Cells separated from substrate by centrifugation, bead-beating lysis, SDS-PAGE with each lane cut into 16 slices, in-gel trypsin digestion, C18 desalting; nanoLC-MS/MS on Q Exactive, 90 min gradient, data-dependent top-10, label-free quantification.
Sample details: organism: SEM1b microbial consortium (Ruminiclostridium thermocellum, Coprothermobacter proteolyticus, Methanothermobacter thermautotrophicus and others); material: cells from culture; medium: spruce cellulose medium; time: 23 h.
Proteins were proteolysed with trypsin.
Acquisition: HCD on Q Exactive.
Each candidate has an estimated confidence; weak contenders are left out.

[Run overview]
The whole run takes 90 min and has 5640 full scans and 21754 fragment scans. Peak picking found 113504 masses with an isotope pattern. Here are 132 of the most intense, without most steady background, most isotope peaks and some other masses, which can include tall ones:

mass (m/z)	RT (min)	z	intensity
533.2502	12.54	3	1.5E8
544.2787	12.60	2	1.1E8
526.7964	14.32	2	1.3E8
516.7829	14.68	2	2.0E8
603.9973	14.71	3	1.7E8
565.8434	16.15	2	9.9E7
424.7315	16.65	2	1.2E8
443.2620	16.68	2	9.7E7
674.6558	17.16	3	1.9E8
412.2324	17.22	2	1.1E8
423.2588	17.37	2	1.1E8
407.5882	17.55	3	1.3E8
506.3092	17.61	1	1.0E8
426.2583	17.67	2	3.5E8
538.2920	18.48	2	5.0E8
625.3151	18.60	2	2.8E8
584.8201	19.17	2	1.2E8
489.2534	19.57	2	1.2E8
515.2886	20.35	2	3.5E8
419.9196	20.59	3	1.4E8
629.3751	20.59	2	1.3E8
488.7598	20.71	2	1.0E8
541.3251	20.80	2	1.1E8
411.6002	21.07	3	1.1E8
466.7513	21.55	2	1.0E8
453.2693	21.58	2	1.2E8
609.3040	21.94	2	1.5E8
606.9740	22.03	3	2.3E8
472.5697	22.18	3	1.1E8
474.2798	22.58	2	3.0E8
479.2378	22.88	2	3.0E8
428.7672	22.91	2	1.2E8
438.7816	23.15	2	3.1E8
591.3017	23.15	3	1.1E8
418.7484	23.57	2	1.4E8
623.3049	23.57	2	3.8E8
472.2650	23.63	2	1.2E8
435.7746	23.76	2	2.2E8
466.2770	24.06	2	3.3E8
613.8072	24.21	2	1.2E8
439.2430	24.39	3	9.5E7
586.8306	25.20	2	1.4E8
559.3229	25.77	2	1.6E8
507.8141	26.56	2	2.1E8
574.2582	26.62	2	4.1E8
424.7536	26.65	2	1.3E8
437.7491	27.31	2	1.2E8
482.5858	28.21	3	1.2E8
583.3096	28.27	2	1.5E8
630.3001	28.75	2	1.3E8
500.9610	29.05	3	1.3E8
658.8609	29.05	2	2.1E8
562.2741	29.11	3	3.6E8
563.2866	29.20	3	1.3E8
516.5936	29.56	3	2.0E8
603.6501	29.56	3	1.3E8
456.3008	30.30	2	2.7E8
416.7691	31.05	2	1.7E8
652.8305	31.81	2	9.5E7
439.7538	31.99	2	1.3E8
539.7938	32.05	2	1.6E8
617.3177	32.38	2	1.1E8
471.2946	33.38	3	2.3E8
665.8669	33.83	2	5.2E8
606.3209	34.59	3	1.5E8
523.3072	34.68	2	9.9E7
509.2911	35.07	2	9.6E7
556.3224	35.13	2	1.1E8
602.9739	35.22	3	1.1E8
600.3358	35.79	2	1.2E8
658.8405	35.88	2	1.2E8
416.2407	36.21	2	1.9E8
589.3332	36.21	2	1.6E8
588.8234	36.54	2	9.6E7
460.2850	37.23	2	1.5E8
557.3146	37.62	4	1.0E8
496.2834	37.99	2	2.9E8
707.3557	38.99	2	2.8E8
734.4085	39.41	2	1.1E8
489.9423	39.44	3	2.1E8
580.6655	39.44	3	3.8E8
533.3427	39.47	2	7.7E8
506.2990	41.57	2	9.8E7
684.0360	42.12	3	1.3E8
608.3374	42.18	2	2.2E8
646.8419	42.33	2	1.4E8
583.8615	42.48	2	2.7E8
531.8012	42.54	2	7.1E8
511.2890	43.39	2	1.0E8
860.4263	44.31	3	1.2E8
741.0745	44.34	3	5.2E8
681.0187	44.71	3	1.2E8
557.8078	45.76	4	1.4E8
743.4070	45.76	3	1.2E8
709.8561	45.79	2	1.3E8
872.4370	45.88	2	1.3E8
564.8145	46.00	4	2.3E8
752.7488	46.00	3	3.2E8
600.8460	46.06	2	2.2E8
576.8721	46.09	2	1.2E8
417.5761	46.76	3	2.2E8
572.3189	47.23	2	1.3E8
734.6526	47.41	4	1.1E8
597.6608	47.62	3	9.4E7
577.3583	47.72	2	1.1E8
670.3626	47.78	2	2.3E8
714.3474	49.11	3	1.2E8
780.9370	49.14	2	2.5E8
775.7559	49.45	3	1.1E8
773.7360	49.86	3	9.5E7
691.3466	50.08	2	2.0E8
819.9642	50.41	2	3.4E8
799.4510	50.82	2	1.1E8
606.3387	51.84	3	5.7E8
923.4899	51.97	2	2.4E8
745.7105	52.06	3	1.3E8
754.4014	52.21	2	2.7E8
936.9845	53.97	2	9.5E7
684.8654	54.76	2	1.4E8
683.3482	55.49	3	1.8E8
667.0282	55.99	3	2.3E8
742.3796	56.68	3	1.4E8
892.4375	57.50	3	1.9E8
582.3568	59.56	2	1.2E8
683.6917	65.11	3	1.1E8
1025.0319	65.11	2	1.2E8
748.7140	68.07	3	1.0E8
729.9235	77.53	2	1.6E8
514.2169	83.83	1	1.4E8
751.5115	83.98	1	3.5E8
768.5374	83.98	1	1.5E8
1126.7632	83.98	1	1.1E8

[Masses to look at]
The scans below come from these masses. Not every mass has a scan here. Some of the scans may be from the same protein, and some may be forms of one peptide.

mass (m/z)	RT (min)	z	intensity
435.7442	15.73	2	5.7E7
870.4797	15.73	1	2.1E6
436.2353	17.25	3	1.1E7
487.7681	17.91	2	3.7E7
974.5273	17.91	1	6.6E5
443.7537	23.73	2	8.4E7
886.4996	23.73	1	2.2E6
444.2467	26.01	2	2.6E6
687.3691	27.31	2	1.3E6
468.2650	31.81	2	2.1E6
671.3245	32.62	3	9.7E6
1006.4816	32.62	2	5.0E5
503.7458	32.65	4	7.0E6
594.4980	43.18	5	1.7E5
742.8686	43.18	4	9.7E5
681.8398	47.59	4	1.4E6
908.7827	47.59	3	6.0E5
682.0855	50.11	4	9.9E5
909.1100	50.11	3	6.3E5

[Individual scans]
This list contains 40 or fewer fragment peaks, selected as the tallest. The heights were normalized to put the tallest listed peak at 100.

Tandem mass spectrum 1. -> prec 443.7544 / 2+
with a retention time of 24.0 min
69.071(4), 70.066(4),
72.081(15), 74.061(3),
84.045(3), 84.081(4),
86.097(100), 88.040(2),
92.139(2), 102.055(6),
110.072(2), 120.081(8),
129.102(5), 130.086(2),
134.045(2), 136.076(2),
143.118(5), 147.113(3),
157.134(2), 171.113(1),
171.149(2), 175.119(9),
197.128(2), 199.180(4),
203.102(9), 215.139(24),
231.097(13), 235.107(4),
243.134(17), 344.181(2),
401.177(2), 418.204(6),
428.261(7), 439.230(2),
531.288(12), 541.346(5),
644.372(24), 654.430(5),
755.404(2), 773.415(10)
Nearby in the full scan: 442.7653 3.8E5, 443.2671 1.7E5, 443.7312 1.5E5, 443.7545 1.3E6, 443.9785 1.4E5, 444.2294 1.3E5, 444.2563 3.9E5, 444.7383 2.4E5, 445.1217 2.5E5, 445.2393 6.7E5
ID: IEILNER
P(correct): 90%
From: 3-phosphoshikimate 1-carboxyvinyltransferase (aroA, A3DGD9, Acetivibrio thermocellus)
Peak identities: 84.045 imm(E-H2O), 86.097 imm(L/I), 102.055 imm(E), 175.119 y1+, 215.139 a2+, 243.134 b2+, 401.177 y3-NH3+, 418.204 y3+, 531.288 y4+, 644.372 y5+, 755.404 y6-H2O+, 773.415 y6+
Apparently also in the isolation window: TELIGPVR [z=2] - 231.097 b2+, 344.181 b3+, 428.261 y4+, 541.346 y5+, 654.430 y6+

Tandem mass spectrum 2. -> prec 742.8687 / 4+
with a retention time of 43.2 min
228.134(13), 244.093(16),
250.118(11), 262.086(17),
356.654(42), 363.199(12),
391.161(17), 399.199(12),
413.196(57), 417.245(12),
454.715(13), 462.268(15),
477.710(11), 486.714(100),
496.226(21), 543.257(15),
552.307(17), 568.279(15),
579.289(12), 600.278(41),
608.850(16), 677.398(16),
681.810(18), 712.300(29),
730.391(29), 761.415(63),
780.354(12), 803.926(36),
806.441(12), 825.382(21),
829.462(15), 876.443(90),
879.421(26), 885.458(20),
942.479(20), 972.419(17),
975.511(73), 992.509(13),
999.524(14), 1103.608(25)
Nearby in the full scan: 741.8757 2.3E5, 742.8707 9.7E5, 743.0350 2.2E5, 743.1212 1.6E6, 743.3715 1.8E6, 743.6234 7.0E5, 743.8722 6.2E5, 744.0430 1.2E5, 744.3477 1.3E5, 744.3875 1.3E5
ID: SRDHSELM[Oxidation]LNYFGADIKVN[Deamidated]GLEVTSR
P(correct): 99%
From: 3-phosphoshikimate 1-carboxyvinyltransferase (aroA, A3DGD9, Acetivibrio thermocellus)
Peak identities: 228.134 internal LN, 244.093 internal GAD, 356.654 b6++, 363.199 y3+, 391.161 internal FGAD, 413.196 b7++, 462.268 y4+, 477.710 b8-H2O++, 486.714 b8++, 496.226 b4+, 543.257 b9++, 552.307 y10++, 600.278 b10++, 608.850 y11++, 681.810 b11++, 712.300 b6+, 730.391 y14++, 761.415 y7+, 803.926 y15++, 825.382 b7+, 876.443 y8+, 885.458 y16++, 942.479 y17++, 972.419 b8+, 975.511 y9+, 1103.608 y10+

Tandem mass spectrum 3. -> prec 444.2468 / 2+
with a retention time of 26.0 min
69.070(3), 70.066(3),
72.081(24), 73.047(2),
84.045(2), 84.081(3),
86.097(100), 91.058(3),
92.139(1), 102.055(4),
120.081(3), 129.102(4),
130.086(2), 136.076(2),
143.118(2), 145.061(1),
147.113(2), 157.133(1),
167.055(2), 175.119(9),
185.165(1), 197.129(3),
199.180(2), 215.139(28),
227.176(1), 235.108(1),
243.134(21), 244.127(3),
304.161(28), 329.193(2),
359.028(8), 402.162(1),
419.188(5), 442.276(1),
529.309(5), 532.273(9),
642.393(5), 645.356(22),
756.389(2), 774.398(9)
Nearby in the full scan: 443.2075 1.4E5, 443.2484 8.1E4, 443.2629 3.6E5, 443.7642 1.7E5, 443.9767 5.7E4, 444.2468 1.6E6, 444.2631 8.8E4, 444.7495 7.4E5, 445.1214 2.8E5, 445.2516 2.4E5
Against scan 1, this peptide measures about 0.98 Da heavier. Recurring here: that scan's b2+ and y1+. Moved by the same mass: scan 1's y3+ to 419.188, y4+ to 532.273, y5+ to 645.356, y6+ to 774.398.
ID: IEILN[Deamidated]ER
P(correct): 99%
From: 3-phosphoshikimate 1-carboxyvinyltransferase (aroA, A3DGD9, Acetivibrio thermocellus)
Peak identities: 84.045 imm(E-H2O), 86.097 imm(L/I), 102.055 imm(E), 175.119 y1+, 199.180 internal IL-CO, 215.139 a2+, 227.176 internal IL, 243.134 b2+, 304.161 y2+, 402.162 y3-NH3+, 419.188 y3+, 532.273 y4+, 645.356 y5+, 756.389 y6-H2O+, 774.398 y6+

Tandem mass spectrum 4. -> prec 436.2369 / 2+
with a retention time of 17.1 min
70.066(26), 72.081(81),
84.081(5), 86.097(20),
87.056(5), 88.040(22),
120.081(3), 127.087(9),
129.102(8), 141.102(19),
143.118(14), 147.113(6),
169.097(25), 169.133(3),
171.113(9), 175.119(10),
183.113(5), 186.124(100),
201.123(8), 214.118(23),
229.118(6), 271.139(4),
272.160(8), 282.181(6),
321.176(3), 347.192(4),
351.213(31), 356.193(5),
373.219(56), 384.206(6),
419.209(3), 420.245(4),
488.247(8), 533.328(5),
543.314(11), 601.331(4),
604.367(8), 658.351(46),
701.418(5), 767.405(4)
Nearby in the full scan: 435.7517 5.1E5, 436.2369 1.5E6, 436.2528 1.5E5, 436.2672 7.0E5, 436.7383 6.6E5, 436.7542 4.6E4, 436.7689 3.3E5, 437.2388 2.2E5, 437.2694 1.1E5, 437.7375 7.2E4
ID: NVGIN[Deamidated]PTR
P(correct): 99%
From: 3-phosphoshikimate 1-carboxyvinyltransferase (aroA, A3DGD9, Acetivibrio thermocellus)
Peak identities: 70.066 imm(P), 72.081 imm(V), 86.097 imm(L/I), 87.056 a1+, 143.118 internal GI-CO, 171.113 internal GI, 175.119 y1+, 186.124 a2+, 201.123 internal IN[Deamidated]-CO, 214.118 b2+, 229.118 internal IN[Deamidated], 271.139 b3+, 356.193 y3-NH3+, 373.219 y3+, 488.247 y4+, 601.331 y5+, 658.351 y6+

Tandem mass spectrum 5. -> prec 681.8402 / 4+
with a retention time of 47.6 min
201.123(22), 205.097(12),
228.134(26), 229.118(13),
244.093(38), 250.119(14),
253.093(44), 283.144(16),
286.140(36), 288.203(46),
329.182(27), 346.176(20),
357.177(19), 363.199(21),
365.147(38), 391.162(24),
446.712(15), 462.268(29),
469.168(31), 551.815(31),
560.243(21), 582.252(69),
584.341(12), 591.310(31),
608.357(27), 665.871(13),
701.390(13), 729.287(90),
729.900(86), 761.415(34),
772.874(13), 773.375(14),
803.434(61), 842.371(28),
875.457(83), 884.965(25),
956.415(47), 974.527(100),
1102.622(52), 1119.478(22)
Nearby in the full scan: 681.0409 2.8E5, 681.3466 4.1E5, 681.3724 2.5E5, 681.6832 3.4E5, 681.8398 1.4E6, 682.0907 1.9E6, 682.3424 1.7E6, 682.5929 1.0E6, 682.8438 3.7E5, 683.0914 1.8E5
Against scan 2, this peptide measures about 244.11 Da lighter. The peaks in common include that scan's y3+, y4+ and y7+.
ID: DHSELM[Oxidation]LNYFGADIKVNGLEVTSR
P(correct): 99%
From: 3-phosphoshikimate 1-carboxyvinyltransferase (aroA, A3DGD9, Acetivibrio thermocellus)
Peak identities: 201.123 internal VT, 205.097 internal FG, 228.134 internal LN, 229.118 internal DI, 244.093 internal GAD, 253.093 b2+, 346.176 y3-NH3+, 357.177 internal GADI, 363.199 y3+, 365.147 b6++, 391.162 internal FGAD, 462.268 y4+, 469.168 b4+, 551.815 y10++, 560.243 b9++, 582.252 b5+, 591.310 y5+, 608.357 y11++, 665.871 y12++, 701.390 y13++, 729.287 b6+, 729.900 y14++, 761.415 y7+, 803.434 y15++, 842.371 b7+, 875.457 y8+, 884.965 y16++, 956.415 b8+, 974.527 y9+, 1102.622 y10+, 1119.478 b9+

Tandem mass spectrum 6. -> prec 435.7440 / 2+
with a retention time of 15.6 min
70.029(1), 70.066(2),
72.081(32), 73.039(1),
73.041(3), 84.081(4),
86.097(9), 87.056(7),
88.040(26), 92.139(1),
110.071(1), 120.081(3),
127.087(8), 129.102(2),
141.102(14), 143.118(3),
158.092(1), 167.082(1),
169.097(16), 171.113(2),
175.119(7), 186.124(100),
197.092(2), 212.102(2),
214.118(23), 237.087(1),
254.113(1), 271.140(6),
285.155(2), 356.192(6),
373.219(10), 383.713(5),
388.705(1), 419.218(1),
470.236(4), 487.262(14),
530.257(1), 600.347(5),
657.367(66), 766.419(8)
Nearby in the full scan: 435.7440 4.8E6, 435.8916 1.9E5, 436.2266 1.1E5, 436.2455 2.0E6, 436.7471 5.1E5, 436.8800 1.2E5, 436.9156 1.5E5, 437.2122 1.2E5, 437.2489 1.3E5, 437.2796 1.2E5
Compared with scan 4, the neutral mass is about 0.99 Da lighter. Recurring here: that scan's b2+, b3+, y1+ and y3+. Moved by the same mass: that scan's y4+ to 487.262, y5+ to 600.347, y6+ to 657.367.
ID: NVGINPTR
P(correct): 99%
From: 3-phosphoshikimate 1-carboxyvinyltransferase (aroA, A3DGD9, Acetivibrio thermocellus)
Peak identities: 70.066 imm(P), 72.081 imm(V), 86.097 imm(L/I), 87.056 a1+, 143.118 internal GI-CO, 158.092 y1-NH3+, 171.113 internal GI, 175.119 y1+, 186.124 a2+, 197.092 b2-NH3+, 212.102 internal NP, 214.118 b2+, 254.113 b3-NH3+, 271.140 b3+, 285.155 internal GIN, 356.192 y3-NH3+, 373.219 y3+, 470.236 y4-NH3+, 487.262 y4+, 600.347 y5+, 657.367 y6+

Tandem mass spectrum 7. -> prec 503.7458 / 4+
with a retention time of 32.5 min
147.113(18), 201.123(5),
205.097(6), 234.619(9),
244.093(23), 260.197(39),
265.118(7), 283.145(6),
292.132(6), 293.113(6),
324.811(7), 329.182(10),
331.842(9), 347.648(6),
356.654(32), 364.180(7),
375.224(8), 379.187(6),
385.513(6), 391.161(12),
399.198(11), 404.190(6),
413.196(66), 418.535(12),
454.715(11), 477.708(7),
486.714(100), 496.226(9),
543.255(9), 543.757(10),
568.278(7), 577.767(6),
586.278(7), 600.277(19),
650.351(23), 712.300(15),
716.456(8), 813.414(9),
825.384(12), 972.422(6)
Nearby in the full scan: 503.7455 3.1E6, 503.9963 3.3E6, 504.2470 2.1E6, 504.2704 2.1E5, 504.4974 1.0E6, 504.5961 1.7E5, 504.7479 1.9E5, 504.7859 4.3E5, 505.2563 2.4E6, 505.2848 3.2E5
Compared with scan 2, this peptide measures about 956.49 Da lighter. The peaks in common include that scan's b6+, b6++, b7+, b7++, b8+, b8++, b9++ and b10++. Moved by the same mass: scan 2's y10+ to 147.113 (y1+ here).
ID: SRDHSELM[Oxidation]LNYFGADIK
P(correct): 99%
From: 3-phosphoshikimate 1-carboxyvinyltransferase (aroA, A3DGD9, Acetivibrio thermocellus)
Peak identities: 147.113 y1+, 205.097 internal FG, 244.093 internal GAD, 260.197 y2+, 292.132 b5++, 324.811 b8+++, 347.648 b6-H2O++, 356.654 b6++, 375.224 y3+, 391.161 internal FGAD, 404.190 b7-H2O++, 413.196 b7++, 477.708 b8-H2O++, 486.714 b8++, 496.226 b4+, 543.255 b9++, 543.757 b9++ isotope, 600.277 b10++, 650.351 y6+, 712.300 b6+, 813.414 y7+, 825.384 b7+, 972.422 b8+

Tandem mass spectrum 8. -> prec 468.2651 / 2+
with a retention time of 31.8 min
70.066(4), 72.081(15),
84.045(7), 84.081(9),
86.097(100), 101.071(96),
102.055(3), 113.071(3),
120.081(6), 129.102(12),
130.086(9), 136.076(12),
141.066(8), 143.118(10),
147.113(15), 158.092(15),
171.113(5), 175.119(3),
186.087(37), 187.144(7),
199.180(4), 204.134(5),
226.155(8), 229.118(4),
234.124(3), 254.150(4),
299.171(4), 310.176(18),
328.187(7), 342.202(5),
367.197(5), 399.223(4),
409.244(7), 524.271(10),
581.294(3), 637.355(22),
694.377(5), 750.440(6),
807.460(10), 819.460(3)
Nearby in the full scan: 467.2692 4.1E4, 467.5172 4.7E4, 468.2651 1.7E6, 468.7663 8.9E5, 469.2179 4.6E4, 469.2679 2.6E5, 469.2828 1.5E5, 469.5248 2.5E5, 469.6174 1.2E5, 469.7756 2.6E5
ID: [Carbamidomethyl]-AGILDVYK
P(correct): 85%
From: 3-phosphoshikimate 1-carboxyvinyltransferase (aroA, A3DGD9, Acetivibrio thermocellus)
Peak identities: 72.081 imm(V), 84.081 imm(K-NH3), 86.097 imm(L/I), 101.071 a1+, 129.102 y1-H2O+, 130.086 y1-NH3+, 136.076 imm(Y), 143.118 internal GI-CO, 147.113 y1+, 158.092 a2+, 171.113 internal GI, 186.087 b2+, 229.118 internal LD, 299.171 b3+, 310.176 y2+, 328.187 internal LDV, 342.202 internal ILD, 399.223 internal GILD, 409.244 y3+, 524.271 y4+, 637.355 y5+, 750.440 y6+, 807.460 y7+

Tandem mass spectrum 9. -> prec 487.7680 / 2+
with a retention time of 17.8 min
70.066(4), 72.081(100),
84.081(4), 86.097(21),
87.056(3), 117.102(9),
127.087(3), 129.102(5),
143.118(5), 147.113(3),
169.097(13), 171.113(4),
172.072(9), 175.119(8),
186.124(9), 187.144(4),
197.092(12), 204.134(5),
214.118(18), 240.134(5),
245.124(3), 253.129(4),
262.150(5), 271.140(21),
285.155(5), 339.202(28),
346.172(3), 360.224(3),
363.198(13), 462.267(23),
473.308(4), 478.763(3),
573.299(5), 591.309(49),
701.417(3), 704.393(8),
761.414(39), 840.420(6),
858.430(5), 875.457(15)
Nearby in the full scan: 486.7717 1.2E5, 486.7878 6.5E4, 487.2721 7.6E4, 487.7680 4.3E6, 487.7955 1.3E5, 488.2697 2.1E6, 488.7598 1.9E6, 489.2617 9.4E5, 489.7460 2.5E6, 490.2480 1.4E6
Compared with scan 5, the neutral mass is about 1749.81 Da lighter. Recurring here: scan 5's y3+, y4+, y5+, y7+ and y8+.
ID: VNGLEVTSR
P(correct): 99%
From: 3-phosphoshikimate 1-carboxyvinyltransferase (aroA, A3DGD9, Acetivibrio thermocellus)
Peak identities: 72.081 imm(V), 86.097 imm(L/I), 87.056 imm(N), 143.118 internal GL-CO, 171.113 internal GL, 172.072 internal NG, 175.119 y1+, 186.124 a2+, 197.092 b2-NH3+, 214.118 b2+, 245.124 y2-NH3+, 253.129 b3-H2O+, 262.150 y2+, 271.140 b3+, 285.155 internal NGL, 346.172 y3-NH3+, 363.198 y3+, 462.267 y4+, 478.763 precursor-H2O++, 573.299 y5-H2O+, 591.309 y5+, 704.393 y6+, 761.414 y7+, 858.430 y8-NH3+, 875.457 y8+

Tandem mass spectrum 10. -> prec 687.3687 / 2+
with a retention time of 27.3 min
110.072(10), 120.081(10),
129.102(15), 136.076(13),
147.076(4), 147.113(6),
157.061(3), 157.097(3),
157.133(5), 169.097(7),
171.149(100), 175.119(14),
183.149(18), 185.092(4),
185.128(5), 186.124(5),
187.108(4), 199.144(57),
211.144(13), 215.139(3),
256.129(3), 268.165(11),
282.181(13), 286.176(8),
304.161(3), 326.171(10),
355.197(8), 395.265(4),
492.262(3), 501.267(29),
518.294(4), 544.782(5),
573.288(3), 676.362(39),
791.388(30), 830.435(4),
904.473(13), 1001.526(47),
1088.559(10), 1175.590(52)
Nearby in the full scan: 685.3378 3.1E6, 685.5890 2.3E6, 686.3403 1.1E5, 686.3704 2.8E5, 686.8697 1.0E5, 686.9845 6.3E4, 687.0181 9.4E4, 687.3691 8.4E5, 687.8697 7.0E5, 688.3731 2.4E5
ID: VVSSPLN[Deamidated]GTTIER
P(correct): 99%
From: 3-phosphoshikimate 1-carboxyvinyltransferase (aroA, A3DGD9, Acetivibrio thermocellus)
Peak identities: 157.097 internal SP-CO, 169.097 internal VS-H2O, 171.149 a2+, 175.119 y1+, 183.149 internal PL-CO, 185.092 internal SP, 187.108 internal VS, 199.144 b2+, 211.144 internal PL, 215.139 internal TI, 268.165 b3-H2O+, 286.176 b3+, 304.161 y2+, 326.171 internal PLN[Deamidated], 355.197 b4-H2O+, 492.262 y9-H2O++, 501.267 y9++, 518.294 y4+, 544.782 y10++, 676.362 y6+, 791.388 y7+, 904.473 y8+, 1001.526 y9+, 1088.559 y10+, 1175.590 y11+

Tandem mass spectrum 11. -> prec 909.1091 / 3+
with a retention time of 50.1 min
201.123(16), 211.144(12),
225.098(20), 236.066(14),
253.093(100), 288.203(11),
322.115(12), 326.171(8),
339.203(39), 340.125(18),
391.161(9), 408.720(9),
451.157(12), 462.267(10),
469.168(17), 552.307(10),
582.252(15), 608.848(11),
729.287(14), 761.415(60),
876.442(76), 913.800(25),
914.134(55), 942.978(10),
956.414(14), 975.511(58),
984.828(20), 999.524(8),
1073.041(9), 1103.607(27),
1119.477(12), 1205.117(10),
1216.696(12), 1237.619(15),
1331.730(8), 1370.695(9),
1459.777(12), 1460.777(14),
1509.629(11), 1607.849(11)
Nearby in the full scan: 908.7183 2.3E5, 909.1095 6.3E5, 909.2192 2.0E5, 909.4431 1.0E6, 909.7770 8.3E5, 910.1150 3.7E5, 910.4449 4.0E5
Compared with scan 5, this peptide measures about 0.97 Da heavier. Shared peaks include that scan's b2+, b4+, b5+, b6+, b8+, b9+, y4+ and y7+. Moved by the same mass, divided by the ion's charge: that scan's y8+ to 876.442, y9+ to 975.511, y10+ to 1103.607, y10++ to 552.307, y11++ to 608.848.
ID: DHSELM[Oxidation]LNYFGADIKVN[Deamidated]GLEVTSR
P(correct): 99%
From: 3-phosphoshikimate 1-carboxyvinyltransferase (aroA, A3DGD9, Acetivibrio thermocellus)
Peak identities: 201.123 internal VT, 225.098 a2+, 253.093 b2+, 322.115 b3-H2O+, 340.125 b3+, 391.161 internal FGAD, 451.157 b4-H2O+, 462.267 y4+, 469.168 b4+, 552.307 y10++, 582.252 b5+, 608.848 y11++, 729.287 b6+, 761.415 y7+, 876.442 y8+, 956.414 b8+, 975.511 y9+, 1103.607 y10+, 1119.477 b9+, 1216.696 y11+, 1459.777 y14+, 1460.777 y14+ isotope, 1509.629 b13+

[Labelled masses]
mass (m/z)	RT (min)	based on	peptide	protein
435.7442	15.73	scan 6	NVGINPTR	aroA
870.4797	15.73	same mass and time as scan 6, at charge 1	NVGINPTR	aroA
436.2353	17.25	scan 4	NVGIN[Deamidated]PTR	aroA
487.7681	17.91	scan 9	VNGLEVTSR	aroA
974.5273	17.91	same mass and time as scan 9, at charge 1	VNGLEVTSR	aroA
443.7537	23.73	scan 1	IEILNER	aroA
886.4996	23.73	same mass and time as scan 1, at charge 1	IEILNER	aroA
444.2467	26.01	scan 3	IEILN[Deamidated]ER	aroA
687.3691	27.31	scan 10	VVSSPLN[Deamidated]GTTIER	aroA
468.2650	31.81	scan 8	[Carbamidomethyl]-AGILDVYK	aroA
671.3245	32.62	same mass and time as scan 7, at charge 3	SRDHSELM[Oxidation]LNYFGADIK	aroA
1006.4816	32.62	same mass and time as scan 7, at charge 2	SRDHSELM[Oxidation]LNYFGADIK	aroA
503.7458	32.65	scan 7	SRDHSELM[Oxidation]LNYFGADIK	aroA
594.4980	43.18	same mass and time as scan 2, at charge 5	SRDHSELM[Oxidation]LNYFGADIKVN[Deamidated]GLEVTSR	aroA
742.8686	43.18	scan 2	SRDHSELM[Oxidation]LNYFGADIKVN[Deamidated]GLEVTSR	aroA
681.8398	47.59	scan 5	DHSELM[Oxidation]LNYFGADIKVNGLEVTSR	aroA
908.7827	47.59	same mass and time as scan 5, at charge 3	DHSELM[Oxidation]LNYFGADIKVNGLEVTSR	aroA
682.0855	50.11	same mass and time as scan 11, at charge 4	DHSELM[Oxidation]LNYFGADIKVN[Deamidated]GLEVTSR	aroA
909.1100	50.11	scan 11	DHSELM[Oxidation]LNYFGADIKVN[Deamidated]GLEVTSR	aroA

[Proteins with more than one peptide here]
- Scans 1, 2, 3, 4, 5, 6, 7, 8, 9, 10 and 11: 8 peptides of 3-phosphoshikimate 1-carboxyvinyltransferase (aroA, A3DGD9, Acetivibrio thermocellus). These scans cover residues 190-215, 253-268, 274-280 and 292-304 of its 423 residues.